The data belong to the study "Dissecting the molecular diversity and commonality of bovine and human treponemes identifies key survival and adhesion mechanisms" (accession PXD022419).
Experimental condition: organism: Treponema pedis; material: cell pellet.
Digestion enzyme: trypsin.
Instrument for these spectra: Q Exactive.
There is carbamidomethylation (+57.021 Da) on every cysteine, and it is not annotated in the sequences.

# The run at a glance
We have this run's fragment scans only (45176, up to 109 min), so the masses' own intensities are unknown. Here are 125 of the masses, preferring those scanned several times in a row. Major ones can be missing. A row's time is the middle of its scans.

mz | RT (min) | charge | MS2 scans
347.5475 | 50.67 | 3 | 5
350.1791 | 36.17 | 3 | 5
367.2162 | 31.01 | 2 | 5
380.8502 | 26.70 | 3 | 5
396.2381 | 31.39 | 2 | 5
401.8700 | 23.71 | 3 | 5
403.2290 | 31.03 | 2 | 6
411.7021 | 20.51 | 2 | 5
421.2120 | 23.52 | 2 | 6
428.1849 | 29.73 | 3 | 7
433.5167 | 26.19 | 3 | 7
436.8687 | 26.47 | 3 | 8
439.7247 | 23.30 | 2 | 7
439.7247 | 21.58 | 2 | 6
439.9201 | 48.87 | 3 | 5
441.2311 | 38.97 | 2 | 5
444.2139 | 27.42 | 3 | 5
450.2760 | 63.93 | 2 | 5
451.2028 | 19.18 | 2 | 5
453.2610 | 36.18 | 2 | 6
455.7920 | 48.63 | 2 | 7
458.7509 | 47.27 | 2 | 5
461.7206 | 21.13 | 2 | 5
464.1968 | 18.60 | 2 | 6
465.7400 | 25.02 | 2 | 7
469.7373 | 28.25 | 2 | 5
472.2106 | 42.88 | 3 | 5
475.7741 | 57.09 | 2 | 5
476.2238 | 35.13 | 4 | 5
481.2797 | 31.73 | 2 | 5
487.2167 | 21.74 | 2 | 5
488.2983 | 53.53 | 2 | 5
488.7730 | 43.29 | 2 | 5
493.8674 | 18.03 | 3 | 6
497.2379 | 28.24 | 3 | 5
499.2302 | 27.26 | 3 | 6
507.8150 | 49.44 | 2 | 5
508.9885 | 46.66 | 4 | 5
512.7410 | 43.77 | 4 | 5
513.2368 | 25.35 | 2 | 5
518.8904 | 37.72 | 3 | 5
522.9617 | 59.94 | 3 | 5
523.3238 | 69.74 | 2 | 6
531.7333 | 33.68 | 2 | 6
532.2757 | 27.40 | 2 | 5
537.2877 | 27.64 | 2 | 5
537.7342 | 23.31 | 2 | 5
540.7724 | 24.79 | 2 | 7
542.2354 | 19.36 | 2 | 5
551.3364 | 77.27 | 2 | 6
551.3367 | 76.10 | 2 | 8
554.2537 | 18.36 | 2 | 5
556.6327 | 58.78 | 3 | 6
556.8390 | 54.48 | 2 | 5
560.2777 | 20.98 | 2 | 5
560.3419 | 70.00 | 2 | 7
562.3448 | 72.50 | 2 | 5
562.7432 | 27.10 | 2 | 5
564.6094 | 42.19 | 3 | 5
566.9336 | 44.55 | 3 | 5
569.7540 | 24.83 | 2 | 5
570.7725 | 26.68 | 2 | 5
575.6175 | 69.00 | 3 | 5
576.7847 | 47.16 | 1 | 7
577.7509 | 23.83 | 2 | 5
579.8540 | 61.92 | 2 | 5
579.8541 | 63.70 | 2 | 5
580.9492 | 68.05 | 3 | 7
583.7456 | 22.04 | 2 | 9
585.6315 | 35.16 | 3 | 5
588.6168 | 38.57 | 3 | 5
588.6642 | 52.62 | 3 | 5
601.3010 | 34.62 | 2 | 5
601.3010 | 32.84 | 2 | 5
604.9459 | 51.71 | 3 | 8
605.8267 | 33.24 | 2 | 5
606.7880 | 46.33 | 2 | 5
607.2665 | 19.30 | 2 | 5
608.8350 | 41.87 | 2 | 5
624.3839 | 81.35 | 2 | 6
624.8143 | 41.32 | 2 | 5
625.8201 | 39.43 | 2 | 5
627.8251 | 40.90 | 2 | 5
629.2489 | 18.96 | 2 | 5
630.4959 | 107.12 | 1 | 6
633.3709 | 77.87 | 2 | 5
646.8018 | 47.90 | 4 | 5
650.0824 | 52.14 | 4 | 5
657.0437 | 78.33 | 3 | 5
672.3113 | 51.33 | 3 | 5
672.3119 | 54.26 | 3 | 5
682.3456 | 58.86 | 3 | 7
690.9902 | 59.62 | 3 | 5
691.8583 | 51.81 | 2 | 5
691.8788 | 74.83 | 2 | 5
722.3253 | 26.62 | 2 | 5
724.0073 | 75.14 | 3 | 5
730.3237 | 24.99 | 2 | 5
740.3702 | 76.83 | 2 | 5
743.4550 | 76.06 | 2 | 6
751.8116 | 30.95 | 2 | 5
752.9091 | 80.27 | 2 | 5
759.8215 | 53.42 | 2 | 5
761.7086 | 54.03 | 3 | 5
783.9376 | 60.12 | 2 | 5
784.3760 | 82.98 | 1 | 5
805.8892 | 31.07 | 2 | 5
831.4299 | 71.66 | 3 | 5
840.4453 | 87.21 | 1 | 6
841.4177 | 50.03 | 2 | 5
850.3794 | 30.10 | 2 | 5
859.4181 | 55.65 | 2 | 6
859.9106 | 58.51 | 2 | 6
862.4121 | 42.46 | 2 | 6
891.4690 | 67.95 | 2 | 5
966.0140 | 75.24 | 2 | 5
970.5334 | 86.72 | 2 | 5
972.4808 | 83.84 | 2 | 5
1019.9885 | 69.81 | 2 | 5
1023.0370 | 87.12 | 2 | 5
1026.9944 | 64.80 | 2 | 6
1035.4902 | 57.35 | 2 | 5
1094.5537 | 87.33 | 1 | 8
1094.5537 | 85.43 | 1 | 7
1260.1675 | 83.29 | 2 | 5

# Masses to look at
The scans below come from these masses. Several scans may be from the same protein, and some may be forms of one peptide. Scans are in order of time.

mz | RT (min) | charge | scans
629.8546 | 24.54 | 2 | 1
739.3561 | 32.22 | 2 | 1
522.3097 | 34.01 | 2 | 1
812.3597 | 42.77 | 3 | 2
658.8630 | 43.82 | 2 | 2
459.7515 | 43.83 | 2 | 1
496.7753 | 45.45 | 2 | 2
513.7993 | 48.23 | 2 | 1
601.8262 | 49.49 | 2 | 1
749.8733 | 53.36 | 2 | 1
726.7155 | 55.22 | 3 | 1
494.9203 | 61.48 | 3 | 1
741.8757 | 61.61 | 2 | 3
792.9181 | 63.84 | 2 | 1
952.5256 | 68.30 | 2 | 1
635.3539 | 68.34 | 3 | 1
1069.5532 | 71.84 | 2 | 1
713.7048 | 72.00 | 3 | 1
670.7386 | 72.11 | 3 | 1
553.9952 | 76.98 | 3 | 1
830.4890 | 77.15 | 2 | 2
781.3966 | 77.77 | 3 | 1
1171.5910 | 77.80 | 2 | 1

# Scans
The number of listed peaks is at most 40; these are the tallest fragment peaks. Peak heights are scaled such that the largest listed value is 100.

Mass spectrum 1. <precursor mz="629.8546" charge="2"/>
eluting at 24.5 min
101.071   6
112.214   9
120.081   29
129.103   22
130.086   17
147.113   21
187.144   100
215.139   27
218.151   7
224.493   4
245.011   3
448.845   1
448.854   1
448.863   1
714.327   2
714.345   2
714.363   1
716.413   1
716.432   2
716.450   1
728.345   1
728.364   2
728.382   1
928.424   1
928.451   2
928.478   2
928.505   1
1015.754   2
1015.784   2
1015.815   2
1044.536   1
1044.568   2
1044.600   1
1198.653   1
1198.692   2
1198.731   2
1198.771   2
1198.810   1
Marked peaks:
147.113 → y1
218.151 → y2
716.432 → y7
1044.568 → y10
215.139 → b2
928.478 → b9
129.103 → y1-H2O
130.086 → y1-NH3
187.144 → a2
Peptide: TIVNDKGEAIAK
How sure: 99%
From: Outer membrane protein beta-barrel domain-containing protein (TPE_2783, S5ZXK8, Treponema pedis)

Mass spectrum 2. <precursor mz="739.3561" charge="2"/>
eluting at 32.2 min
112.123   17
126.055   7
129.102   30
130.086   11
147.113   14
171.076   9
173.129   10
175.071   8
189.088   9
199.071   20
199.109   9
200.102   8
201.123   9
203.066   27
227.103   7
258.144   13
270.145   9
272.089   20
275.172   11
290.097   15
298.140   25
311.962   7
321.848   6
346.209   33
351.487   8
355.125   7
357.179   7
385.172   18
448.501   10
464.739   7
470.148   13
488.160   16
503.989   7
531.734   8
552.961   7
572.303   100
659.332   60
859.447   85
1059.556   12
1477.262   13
Marked peaks:
147.113 → y1
275.172 → y2
346.209 → y3
572.303 → y5
659.332 → y6
859.447 → y8
1059.556 → y10
129.102 → y1-H2O
130.086 → y1-NH3
258.144 → y2-NH3
199.071 → b2-H2O
488.160 → b5-H2O
189.088 → a2
173.129 → SI-CO internal
175.071 → SS internal
199.109 → PE-CO internal
200.102 → AQ internal
201.123 → SI internal
203.066 → SD internal
227.103 → PE internal
272.089 → SSD-H2O internal
290.097 → SSD internal
298.140 → PEA internal
385.172 → SPEA internal
Peptide: ESSDSISLSPEAQK
How sure: 99%
From: Anti-sigma-28 factor, FlgM (TPE_0830, S6A381, Treponema pedis)

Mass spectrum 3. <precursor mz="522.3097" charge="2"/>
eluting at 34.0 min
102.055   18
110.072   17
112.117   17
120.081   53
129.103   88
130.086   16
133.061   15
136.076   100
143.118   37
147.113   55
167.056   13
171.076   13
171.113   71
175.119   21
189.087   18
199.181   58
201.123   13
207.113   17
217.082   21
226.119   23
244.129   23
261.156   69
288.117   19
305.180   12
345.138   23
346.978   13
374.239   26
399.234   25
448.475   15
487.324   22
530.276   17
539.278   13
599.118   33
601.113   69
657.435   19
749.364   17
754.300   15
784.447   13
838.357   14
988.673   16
Marked peaks:
147.113 → y1
261.156 → y2
374.239 → y3
487.324 → y4
657.435 → y6
171.113 → b2
129.103 → y1-H2O
130.086 → y1-NH3
244.129 → y2-NH3
539.278 → b6-H2O
143.118 → a2
288.117 → SEA internal
345.138 → GSEA internal
102.055 → imm. E
Peptide: LGSEAVLINK
How sure: 99%
From: Transcriptional regulator MntR (TPE_2753, S5ZXI5, Treponema pedis)

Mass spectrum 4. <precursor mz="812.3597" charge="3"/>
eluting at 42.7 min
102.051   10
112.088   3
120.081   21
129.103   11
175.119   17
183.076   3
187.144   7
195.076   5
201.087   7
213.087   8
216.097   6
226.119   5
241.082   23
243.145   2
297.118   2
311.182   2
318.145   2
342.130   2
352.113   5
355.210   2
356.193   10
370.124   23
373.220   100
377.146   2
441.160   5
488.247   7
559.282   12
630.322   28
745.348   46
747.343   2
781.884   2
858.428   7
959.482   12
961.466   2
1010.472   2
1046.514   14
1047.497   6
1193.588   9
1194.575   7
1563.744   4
Marked peaks: none
Peptide: no reliable match

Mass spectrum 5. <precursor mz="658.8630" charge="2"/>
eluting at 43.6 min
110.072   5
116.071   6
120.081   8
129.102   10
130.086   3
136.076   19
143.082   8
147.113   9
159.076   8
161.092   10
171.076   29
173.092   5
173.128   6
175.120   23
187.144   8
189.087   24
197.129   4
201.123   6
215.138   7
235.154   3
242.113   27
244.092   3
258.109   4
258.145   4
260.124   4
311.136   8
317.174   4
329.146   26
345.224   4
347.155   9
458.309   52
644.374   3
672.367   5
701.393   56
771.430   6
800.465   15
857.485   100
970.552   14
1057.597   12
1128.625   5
Marked peaks:
175.120 → y1
345.224 → y3
458.309 → y4
644.374 → y6
701.393 → y7
800.465 → y8
857.485 → y9
970.552 → y10
1057.597 → y11
1128.625 → y12
189.087 → b2
260.124 → b3
347.155 → b4
171.076 → b2-H2O
242.113 → b3-H2O
329.146 → b4-H2O
161.092 → a2
159.076 → AS internal
173.092 → TA internal
173.128 → SI-CO internal
201.123 → SI internal
244.092 → GAD internal
258.145 → SIG internal
Peptide: STASIGVGADIGIR
How sure: 99%
From: Outer membrane protein beta-barrel domain-containing protein (TPE_2783, S5ZXK8, Treponema pedis)

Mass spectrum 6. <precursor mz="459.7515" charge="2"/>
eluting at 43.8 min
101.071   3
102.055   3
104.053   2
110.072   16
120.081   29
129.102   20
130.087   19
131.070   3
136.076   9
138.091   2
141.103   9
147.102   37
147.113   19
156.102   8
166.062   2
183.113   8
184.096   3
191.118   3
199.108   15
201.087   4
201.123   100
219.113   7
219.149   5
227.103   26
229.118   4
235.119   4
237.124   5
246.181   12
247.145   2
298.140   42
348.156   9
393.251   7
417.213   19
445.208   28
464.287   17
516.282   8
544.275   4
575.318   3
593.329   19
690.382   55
Marked peaks:
147.113 → y1
246.181 → y2
393.251 → y3
464.287 → y4
593.329 → y5
690.382 → y6
229.118 → b2
129.102 → y1-H2O
130.087 → y1-NH3
575.318 → y5-H2O
201.123 → a2
191.118 → AF-CO internal
199.108 → PE-CO internal
201.087 → EA internal
219.113 → AF internal
219.149 → FV-CO internal
227.103 → PE internal
247.145 → FV internal
298.140 → PEA internal
348.156 → EAF internal
445.208 → PEAF internal
544.275 → PEAFV internal
102.055 → imm. E
120.081 → imm. F
Peptide: DLPEAFVK
How sure: 98%
From: Outer membrane protein beta-barrel domain-containing protein (TPE_2783, S5ZXK8, Treponema pedis)

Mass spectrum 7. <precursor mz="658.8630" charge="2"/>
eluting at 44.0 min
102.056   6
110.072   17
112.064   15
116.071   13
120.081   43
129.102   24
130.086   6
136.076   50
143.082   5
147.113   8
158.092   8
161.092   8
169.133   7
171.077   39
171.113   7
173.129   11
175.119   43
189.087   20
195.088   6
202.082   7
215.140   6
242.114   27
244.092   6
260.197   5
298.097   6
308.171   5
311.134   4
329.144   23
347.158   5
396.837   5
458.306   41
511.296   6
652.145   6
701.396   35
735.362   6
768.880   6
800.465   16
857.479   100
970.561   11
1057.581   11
The same precursor as scan 5 and at about the same time. The peaks in common include scan 5's b4, y1, y4, y7, y8, y9, y10 and y11.
Marked peaks:
175.119 → y1
458.306 → y4
701.396 → y7
800.465 → y8
857.479 → y9
970.561 → y10
1057.581 → y11
189.087 → b2
347.158 → b4
158.092 → y1-NH3
171.077 → b2-H2O
242.114 → b3-H2O
329.144 → b4-H2O
161.092 → a2
171.113 → IG internal
244.092 → GAD internal
Peptide: STASIGVGADIGIR
How sure: 99%
From: Outer membrane protein beta-barrel domain-containing protein (TPE_2783, S5ZXK8, Treponema pedis)

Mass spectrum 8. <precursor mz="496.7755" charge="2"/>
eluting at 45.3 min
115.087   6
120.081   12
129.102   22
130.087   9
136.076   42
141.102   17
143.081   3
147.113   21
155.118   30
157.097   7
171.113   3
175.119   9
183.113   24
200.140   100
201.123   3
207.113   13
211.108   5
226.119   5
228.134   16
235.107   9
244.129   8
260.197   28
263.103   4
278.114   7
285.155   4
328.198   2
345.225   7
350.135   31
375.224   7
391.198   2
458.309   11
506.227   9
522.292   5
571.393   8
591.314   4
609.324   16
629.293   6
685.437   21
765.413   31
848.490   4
Marked peaks:
147.113 → y1
260.197 → y2
375.224 → y3
522.292 → y4
609.324 → y5
765.413 → y7
228.134 → b2
285.155 → b3
129.102 → y1-H2O
130.087 → y1-NH3
591.314 → y5-H2O
211.108 → b2-NH3
200.140 → a2
157.097 → GV internal
171.113 → IG internal
207.113 → SF-CO internal
226.119 → GVS-H2O internal
235.107 → SF internal
244.129 → GVS internal
263.103 → FD internal
350.135 → SFD internal
391.198 → GVSF internal
120.081 → imm. F
Peptide: NIGVSFDIK
How sure: 99%
From: Outer membrane protein beta-barrel domain-containing protein (TPE_2783, S5ZXK8, Treponema pedis)
Probably co-isolated: AAYNLIGLR (2+), giving b2 143.081, y1 175.119, y3 345.225, y4 458.309, y5 571.393, y6 685.437

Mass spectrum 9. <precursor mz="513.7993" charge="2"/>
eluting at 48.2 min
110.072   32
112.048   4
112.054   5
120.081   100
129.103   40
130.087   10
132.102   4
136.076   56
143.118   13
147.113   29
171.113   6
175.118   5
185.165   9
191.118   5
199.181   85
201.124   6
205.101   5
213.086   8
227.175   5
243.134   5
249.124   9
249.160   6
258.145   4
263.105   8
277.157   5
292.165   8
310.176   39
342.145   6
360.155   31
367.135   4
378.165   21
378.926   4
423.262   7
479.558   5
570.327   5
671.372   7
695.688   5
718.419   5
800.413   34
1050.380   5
Marked peaks:
147.113 → y1
310.176 → y2
423.262 → y3
570.327 → y4
671.372 → y5
800.413 → y6
227.175 → b2
129.103 → y1-H2O
130.087 → y1-NH3
292.165 → y2-H2O
277.157 → y4-NH3²⁺
199.181 → a2
243.134 → IE internal
249.124 → TF internal
360.155 → ETF-H2O internal
378.165 → ETF internal
120.081 → imm. F
136.076 → imm. Y
Peptide: LIETFLYK
How sure: 99%
From: Transcriptional regulator MntR (TPE_2753, S5ZXI5, Treponema pedis)

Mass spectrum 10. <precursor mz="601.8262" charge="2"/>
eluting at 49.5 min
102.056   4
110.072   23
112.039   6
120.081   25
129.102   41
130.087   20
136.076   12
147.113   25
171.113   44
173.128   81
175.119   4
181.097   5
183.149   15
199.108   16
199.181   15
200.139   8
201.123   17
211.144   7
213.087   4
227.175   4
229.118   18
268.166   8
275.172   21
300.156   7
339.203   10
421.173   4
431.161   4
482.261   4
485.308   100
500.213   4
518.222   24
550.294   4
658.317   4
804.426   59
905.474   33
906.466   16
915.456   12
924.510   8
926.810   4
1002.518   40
Marked peaks:
147.113 → y1
275.172 → y3
485.308 → y5
804.426 → y8
905.474 → y9
1002.518 → y10
201.123 → b2
129.102 → y1-H2O
130.087 → y1-NH3
200.139 → y2-H2O
173.128 → a2
171.113 → LG internal
181.097 → PT-H2O internal
183.149 → LP-CO internal
199.108 → PT internal
211.144 → LP internal
213.087 → DP internal
268.166 → PLG internal
339.203 → PLGA internal
421.173 → TGFD internal
518.222 → PTGFD internal
120.081 → imm. F
Peptide: SLPTGFDPLGAK
How sure: 99%
From: Outer membrane protein beta-barrel domain-containing protein (TPE_2783, S5ZXK8, Treponema pedis)

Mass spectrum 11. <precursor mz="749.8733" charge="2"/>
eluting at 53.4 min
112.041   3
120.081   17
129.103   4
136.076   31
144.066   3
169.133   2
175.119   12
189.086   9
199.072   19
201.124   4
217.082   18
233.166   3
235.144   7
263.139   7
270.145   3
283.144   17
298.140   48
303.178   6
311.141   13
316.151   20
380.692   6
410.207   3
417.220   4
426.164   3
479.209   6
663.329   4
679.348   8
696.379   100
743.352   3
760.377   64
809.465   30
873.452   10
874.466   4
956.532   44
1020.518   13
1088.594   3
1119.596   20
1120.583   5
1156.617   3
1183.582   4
Marked peaks:
175.119 → y1
303.178 → y2
417.220 → y3
663.329 → y5
760.377 → y6
380.692 → y6²⁺
873.452 → y7
1020.518 → y8
1183.582 → y9
217.082 → b2
316.151 → b3
479.209 → b4
696.379 → y6-CH4SO
743.352 → y6-NH3
809.465 → y7-CH4SO
956.532 → y8-CH4SO
1119.596 → y9-CH4SO
199.072 → b2-H2O
298.140 → b3-H2O
189.086 → a2
201.124 → TV internal
235.144 → VY-CO internal
263.139 → VY internal
283.144 → YF-CO internal
311.141 → YF internal
410.207 → VYF internal
120.081 → imm. F
136.076 → imm. Y
Peptide: DTVYFLPVM[Oxidation]NQR
How sure: 99%
From: Outer membrane protein beta-barrel domain-containing protein (TPE_2783, S5ZXK8, Treponema pedis)

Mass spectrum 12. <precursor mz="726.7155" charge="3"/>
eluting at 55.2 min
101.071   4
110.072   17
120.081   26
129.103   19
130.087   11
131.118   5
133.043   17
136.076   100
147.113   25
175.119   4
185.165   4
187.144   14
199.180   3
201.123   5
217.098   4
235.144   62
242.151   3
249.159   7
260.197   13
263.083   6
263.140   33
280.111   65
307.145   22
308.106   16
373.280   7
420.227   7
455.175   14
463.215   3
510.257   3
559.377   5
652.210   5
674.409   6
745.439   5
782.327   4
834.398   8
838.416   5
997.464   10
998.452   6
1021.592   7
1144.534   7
Marked peaks:
147.113 → y1
260.197 → y2
373.280 → y3
187.144 → y3²⁺
559.377 → y5
674.409 → y6
745.439 → y7
1021.592 → y9
263.140 → b2
129.103 → y1-H2O
130.087 → y1-NH3
235.144 → a2
242.151 → IQ internal
463.215 → LYAD internal
101.071 → imm. Q
110.072 → imm. H
133.043 → imm. C(cam)
136.076 → imm. Y
Peptide: VYIQCGGHEILYADSVLLK
How sure: 90%
From: Acetyl hydrolase (TPE_2323, S5ZQ75, Treponema pedis)

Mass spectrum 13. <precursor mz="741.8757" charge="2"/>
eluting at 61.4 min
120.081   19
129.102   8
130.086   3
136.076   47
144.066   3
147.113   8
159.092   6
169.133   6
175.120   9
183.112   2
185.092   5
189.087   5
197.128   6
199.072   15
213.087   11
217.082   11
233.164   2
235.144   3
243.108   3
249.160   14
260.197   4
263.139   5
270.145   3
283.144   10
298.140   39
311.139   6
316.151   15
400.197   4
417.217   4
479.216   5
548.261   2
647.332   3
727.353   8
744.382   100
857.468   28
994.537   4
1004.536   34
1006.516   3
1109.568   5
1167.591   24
Compared with scan 11, the neutral mass is about 16.00 Da lighter. The peaks in common include scan 11's b2, b3, b4, y1 and y3. Moved by the same mass: that scan's y5 to 647.332, y6 to 744.382, y7 to 857.468, y8 to 1004.536, y9 to 1167.591.
Marked peaks:
175.120 → y1
417.217 → y3
548.261 → y4
647.332 → y5
744.382 → y6
857.468 → y7
1004.536 → y8
1167.591 → y9
217.082 → b2
316.151 → b3
479.216 → b4
400.197 → y3-NH3
727.353 → y6-NH3
199.072 → b2-H2O
298.140 → b3-H2O
189.087 → a2
169.133 → PV-CO internal
197.128 → PV internal
235.144 → VY-CO internal
243.108 → NQ internal
263.139 → VY internal
283.144 → YF-CO internal
311.139 → YF internal
120.081 → imm. F
136.076 → imm. Y
Peptide: DTVYFLPVMNQR
How sure: 99%
From: Outer membrane protein beta-barrel domain-containing protein (TPE_2783, S5ZXK8, Treponema pedis)

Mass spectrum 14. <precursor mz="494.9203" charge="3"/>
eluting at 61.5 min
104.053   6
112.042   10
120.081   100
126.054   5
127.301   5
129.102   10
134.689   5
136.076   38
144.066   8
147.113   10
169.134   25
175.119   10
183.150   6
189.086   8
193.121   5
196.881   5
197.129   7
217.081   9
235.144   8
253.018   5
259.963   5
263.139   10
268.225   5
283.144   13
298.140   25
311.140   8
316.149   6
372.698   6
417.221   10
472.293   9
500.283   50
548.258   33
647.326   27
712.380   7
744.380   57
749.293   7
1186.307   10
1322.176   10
The same neutral mass as scan 13, in a different charge state and at about the same time. Shared peaks include scan 13's b2, b3, y1, y3, y4, y5 and y6.
Marked peaks:
175.119 → y1
417.221 → y3
548.258 → y4
647.326 → y5
744.380 → y6
372.698 → y6²⁺
217.081 → b2
316.149 → b3
298.140 → b3-H2O
189.086 → a2
169.134 → PV-CO internal
197.129 → PV internal
235.144 → VY-CO internal
263.139 → VY internal
283.144 → YF-CO internal
311.140 → YF internal
104.053 → imm. M
120.081 → imm. F
136.076 → imm. Y
Peptide: DTVYFLPVMNQR
How sure: 99%
From: Outer membrane protein beta-barrel domain-containing protein (TPE_2783, S5ZXK8, Treponema pedis)

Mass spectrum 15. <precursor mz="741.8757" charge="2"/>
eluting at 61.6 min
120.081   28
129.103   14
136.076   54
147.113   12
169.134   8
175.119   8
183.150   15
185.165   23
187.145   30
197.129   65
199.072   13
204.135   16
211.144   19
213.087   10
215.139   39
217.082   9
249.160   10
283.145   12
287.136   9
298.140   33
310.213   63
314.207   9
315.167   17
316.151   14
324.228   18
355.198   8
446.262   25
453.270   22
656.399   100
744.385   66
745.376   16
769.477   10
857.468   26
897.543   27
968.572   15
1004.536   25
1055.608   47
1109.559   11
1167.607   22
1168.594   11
Same precursor as scan 13 and at about the same time. The peaks in common include that scan's b2, b3, y1, y6, y7, y8 and y9.
Marked peaks:
175.119 → y1
744.385 → y6
857.468 → y7
1004.536 → y8
1167.607 → y9
217.082 → b2
316.151 → b3
199.072 → b2-H2O
298.140 → b3-H2O
310.213 → LPV internal
120.081 → imm. F
136.076 → imm. Y
Peptide: DTVYFLPVMNQR
How sure: 99%
From: Outer membrane protein beta-barrel domain-containing protein (TPE_2783, S5ZXK8, Treponema pedis)
Probably co-isolated: ITLVSAGALPILEGK (2+), giving y1 147.113, y2 204.135, b2 215.139, y4 446.262, y6 656.399, y9 897.543, y11 1055.608

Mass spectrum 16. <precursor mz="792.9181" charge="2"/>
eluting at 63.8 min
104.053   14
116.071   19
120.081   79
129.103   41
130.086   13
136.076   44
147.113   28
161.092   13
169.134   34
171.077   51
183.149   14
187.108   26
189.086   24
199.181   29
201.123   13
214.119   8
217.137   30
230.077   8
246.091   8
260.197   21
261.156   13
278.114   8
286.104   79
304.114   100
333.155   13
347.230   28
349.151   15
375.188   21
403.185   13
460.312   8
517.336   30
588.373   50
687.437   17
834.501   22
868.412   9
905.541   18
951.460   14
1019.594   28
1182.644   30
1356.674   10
Marked peaks:
147.113 → y1
260.197 → y2
347.230 → y3
460.312 → y4
517.336 → y5
588.373 → y6
687.437 → y7
834.501 → y8
905.541 → y9
1019.594 → y10
1182.644 → y11
189.086 → b2
304.114 → b3
403.185 → b4
129.103 → y1-H2O
130.086 → y1-NH3
171.077 → b2-H2O
286.104 → b3-H2O
161.092 → a2
375.188 → a4
201.123 → LS internal
278.114 → YN internal
333.155 → NAF internal
349.151 → YNA internal
120.081 → imm. F
136.076 → imm. Y
Peptide: STDVYNAFVAGLSLK
How sure: 99%
From: Outer membrane protein beta-barrel domain-containing protein (TPE_2783, S5ZXK8, Treponema pedis)

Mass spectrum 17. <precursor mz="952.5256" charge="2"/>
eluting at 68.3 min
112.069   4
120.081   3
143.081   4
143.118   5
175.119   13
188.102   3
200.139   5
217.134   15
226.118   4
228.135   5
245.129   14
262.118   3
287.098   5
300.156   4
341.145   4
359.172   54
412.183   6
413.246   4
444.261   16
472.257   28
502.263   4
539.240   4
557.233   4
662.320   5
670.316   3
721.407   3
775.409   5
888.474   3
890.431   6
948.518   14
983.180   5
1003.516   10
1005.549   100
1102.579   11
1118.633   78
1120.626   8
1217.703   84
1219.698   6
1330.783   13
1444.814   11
Marked peaks:
175.119 → y1
721.407 → y6
948.518 → y9
1005.549 → y10
1118.633 → y11
1217.703 → y12
1330.783 → y13
1444.814 → y14
557.233 → b5-NH3
670.316 → b6-NH3
188.102 → a2
200.139 → NI-CO internal
217.134 → PF-CO internal
228.135 → NI internal
245.129 → PF internal
262.118 → FN internal
359.172 → PFN internal
472.257 → PFNI internal
120.081 → imm. F
Peptide: NTPFNIVLGGGLGVNYIR
How sure: 90%
From: Outer membrane protein beta-barrel domain-containing protein (TPE_2783, S5ZXK8, Treponema pedis)

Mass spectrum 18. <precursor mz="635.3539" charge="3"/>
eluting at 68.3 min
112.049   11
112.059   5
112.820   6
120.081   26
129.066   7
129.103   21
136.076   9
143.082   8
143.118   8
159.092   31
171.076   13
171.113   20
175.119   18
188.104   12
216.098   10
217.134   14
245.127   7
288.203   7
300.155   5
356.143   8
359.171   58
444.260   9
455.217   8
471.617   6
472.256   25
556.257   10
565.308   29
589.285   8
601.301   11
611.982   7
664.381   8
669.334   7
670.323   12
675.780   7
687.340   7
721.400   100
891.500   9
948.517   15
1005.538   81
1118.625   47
Same neutral mass as scan 17, at another charge and at about the same time. Recurring here: scan 17's y1, y6, y9, y10 and y11.
Marked peaks:
175.119 → y1
288.203 → y2
565.308 → y4
664.381 → y5
721.400 → y6
891.500 → y8
948.517 → y9
1005.538 → y10
1118.625 → y11
216.098 → b2
687.340 → b6
556.257 → b5-H2O
669.334 → b6-H2O
670.323 → b6-NH3
188.104 → a2
143.118 → LG-CO internal
171.113 → LG internal
217.134 → PF-CO internal
245.127 → PF internal
359.171 → PFN internal
472.256 → PFNI internal
120.081 → imm. F
136.076 → imm. Y
Peptide: NTPFNIVLGGGLGVNYIR
How sure: 99%
From: Outer membrane protein beta-barrel domain-containing protein (TPE_2783, S5ZXK8, Treponema pedis)

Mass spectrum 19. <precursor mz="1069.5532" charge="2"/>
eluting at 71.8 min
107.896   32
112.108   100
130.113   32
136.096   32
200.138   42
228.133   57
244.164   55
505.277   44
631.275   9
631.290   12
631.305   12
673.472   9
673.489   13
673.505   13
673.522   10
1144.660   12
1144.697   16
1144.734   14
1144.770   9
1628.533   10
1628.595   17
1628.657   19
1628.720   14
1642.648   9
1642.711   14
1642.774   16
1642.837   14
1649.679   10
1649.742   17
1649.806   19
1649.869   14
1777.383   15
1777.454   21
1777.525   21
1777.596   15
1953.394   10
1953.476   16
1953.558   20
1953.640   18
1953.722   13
Marked peaks: none
Peptide: unassigned

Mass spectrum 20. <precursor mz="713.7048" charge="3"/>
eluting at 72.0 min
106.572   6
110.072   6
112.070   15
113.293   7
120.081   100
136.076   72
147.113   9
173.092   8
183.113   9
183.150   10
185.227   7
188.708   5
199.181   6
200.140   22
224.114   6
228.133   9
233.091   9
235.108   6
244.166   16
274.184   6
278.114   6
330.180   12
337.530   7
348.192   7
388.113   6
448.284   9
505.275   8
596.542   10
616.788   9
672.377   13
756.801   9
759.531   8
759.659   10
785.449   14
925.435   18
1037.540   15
Marked peaks:
147.113 → y1
244.166 → y2
505.275 → y4
925.435 → y8
228.133 → b2
200.140 → a2
120.081 → imm. F
Peptide: NLTNNLVSPLFGSFENFPK at M+1
How sure: 85%
Other candidates: another sequence or form, 15%
From: Acetyl hydrolase (TPE_2323, S5ZQ75, Treponema pedis)

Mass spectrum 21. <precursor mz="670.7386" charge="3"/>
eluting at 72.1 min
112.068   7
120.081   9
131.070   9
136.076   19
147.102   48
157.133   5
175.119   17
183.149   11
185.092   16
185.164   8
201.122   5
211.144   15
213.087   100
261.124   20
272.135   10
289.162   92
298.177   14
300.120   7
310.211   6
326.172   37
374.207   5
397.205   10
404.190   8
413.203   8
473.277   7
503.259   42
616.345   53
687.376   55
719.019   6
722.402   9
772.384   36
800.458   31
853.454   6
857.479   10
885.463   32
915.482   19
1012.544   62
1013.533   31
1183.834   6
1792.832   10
Marked peaks: none
Peptide: not identified

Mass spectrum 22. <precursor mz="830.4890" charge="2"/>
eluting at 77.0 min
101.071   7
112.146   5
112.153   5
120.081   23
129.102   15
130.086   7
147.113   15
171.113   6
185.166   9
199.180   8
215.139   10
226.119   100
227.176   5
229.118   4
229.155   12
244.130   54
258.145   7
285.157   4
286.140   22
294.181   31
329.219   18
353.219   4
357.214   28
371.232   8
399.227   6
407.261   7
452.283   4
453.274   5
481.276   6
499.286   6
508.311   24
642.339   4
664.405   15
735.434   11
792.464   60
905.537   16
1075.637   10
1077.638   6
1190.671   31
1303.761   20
Marked peaks:
147.113 → y1
294.181 → y2
407.261 → y3
508.311 → y4
664.405 → y6
735.434 → y7
792.464 → y8
905.537 → y9
453.274 → y9²⁺
1075.637 → y11
1190.671 → y12
1303.761 → y13
244.130 → b3
357.214 → b4
642.339 → b7
129.102 → y1-H2O
130.086 → y1-NH3
226.119 → b3-H2O
452.283 → b5-H2O
329.219 → a4
171.113 → GL internal
199.180 → II-CO internal
215.139 → TL internal
227.176 → II internal
229.118 → ID internal
258.145 → GVT internal
285.157 → GAGV internal
286.140 → IDG internal
120.081 → imm. F
Peptide: GSVIIDGLLGAGVTLFK
How sure: 99%
From: Outer membrane protein beta-barrel domain-containing protein (TPE_2783, S5ZXK8, Treponema pedis)

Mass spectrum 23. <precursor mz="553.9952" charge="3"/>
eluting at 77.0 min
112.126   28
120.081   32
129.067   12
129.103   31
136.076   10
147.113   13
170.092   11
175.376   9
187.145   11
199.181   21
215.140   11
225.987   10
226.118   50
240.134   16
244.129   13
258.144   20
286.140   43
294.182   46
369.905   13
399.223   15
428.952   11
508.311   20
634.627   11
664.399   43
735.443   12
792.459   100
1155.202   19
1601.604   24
The same neutral mass as scan 22, at another charge and at about the same time. Shared peaks include that scan's b3, y1, y2, y4, y6, y7 and y8.
Marked peaks:
147.113 → y1
294.182 → y2
508.311 → y4
664.399 → y6
735.443 → y7
792.459 → y8
244.129 → b3
129.103 → y1-H2O
226.118 → b3-H2O
129.067 → GA internal
187.145 → TL-CO internal
215.140 → TL internal
240.134 → GVT-H2O internal
258.144 → GVT internal
286.140 → IDG internal
399.223 → IIDG internal
120.081 → imm. F
Peptide: GSVIIDGLLGAGVTLFK
How sure: 90%
From: Outer membrane protein beta-barrel domain-containing protein (TPE_2783, S5ZXK8, Treponema pedis)

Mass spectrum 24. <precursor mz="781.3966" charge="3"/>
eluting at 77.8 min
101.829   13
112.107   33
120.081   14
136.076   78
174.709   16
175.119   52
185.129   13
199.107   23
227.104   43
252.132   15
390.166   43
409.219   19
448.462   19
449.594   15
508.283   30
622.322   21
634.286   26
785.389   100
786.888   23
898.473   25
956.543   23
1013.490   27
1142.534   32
Marked peaks:
175.119 → y1
409.219 → y3
508.283 → y4
622.322 → y5
785.389 → y6
898.473 → y7
1013.490 → y8
1142.534 → y9
185.129 → b2
199.107 → PT internal
390.166 → PEY internal
634.286 → PEYPF internal
120.081 → imm. F
136.076 → imm. Y
Peptide: LAPEYPFPTALEDLYNVYAR
How sure: 90%
From: Acetyl hydrolase (TPE_2323, S5ZQ75, Treponema pedis)

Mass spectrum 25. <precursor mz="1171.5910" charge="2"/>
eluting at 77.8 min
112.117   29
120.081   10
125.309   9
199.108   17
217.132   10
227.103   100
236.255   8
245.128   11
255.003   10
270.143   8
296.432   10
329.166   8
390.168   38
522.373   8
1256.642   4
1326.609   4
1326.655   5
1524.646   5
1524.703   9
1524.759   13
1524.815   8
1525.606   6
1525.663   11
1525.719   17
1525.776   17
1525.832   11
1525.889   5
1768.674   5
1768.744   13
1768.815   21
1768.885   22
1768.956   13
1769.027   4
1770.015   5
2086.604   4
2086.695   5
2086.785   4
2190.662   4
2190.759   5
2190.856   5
Marked peaks:
1326.655 → y11
1524.759 → y13
1768.885 → y15
120.081 → imm. F
Peptide: LAPEYPFPTALEDLYNVYAR
How sure: 60%
Other candidates: another sequence or form, 40%
From: Acetyl hydrolase (TPE_2323, S5ZQ75, Treponema pedis), if the peptide is right

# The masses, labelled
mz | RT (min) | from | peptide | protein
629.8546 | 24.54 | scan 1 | TIVNDKGEAIAK | Outer membrane protein beta-barrel domain-containing protein (S5ZXK8)
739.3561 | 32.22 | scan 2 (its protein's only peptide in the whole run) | ESSDSISLSPEAQK | Anti-sigma-28 factor, FlgM (S6A381) (rests on one peptide)
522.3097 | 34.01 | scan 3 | LGSEAVLINK | Transcriptional regulator MntR (S5ZXI5)
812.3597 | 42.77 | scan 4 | unknown | -
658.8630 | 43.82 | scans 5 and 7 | STASIGVGADIGIR | Outer membrane protein beta-barrel domain-containing protein (S5ZXK8)
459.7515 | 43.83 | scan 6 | DLPEAFVK | Outer membrane protein beta-barrel domain-containing protein (S5ZXK8)
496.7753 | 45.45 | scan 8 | NIGVSFDIK | Outer membrane protein beta-barrel domain-containing protein (S5ZXK8)
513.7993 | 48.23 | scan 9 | LIETFLYK | Transcriptional regulator MntR (S5ZXI5)
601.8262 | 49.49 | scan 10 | SLPTGFDPLGAK | Outer membrane protein beta-barrel domain-containing protein (S5ZXK8)
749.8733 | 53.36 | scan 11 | DTVYFLPVM[Oxidation]NQR | Outer membrane protein beta-barrel domain-containing protein (S5ZXK8)
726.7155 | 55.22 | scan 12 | VYIQCGGHEILYADSVLLK | Acetyl hydrolase (S5ZQ75)
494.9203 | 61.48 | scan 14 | DTVYFLPVMNQR | Outer membrane protein beta-barrel domain-containing protein (S5ZXK8)
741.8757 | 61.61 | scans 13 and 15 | DTVYFLPVMNQR | Outer membrane protein beta-barrel domain-containing protein (S5ZXK8)
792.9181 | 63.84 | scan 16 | STDVYNAFVAGLSLK | Outer membrane protein beta-barrel domain-containing protein (S5ZXK8)
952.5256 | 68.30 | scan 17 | NTPFNIVLGGGLGVNYIR | Outer membrane protein beta-barrel domain-containing protein (S5ZXK8)
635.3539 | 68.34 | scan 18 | NTPFNIVLGGGLGVNYIR | Outer membrane protein beta-barrel domain-containing protein (S5ZXK8)
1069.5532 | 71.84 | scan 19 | unknown | -
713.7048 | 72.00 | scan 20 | NLTNNLVSPLFGSFENFPK at M+1 | Acetyl hydrolase (S5ZQ75)
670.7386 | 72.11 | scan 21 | unknown | -
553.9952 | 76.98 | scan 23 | GSVIIDGLLGAGVTLFK | Outer membrane protein beta-barrel domain-containing protein (S5ZXK8)
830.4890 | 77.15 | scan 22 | GSVIIDGLLGAGVTLFK | Outer membrane protein beta-barrel domain-containing protein (S5ZXK8)
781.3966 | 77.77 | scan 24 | LAPEYPFPTALEDLYNVYAR | Acetyl hydrolase (S5ZQ75)
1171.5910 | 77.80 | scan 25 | LAPEYPFPTALEDLYNVYAR (uncertain) | Acetyl hydrolase (S5ZQ75), if the peptide is right

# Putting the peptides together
- Scans 1, 5, 6, 7, 8, 10, 11, 13, 14, 15, 16, 17, 18, 22 and 23: 9 peptides of Outer membrane protein beta-barrel domain-containing protein (TPE_2783, S5ZXK8, Treponema pedis). These scans cover residues 78-92, 108-119, 131-165, 169-188, 195-208 and 214-234 of its 280 residues.
- Scans 3 and 9: 2 peptides of Transcriptional regulator MntR (TPE_2753, S5ZXI5, Treponema pedis). These scans cover residues 84-91 and 181-190 of its 221 residues.
- Scans 12, 20 and 24: 3 peptides of Acetyl hydrolase (TPE_2323, S5ZQ75, Treponema pedis). These scans cover residues 110-129 and 214-251 of its 303 residues. Scan 25 may belong here too.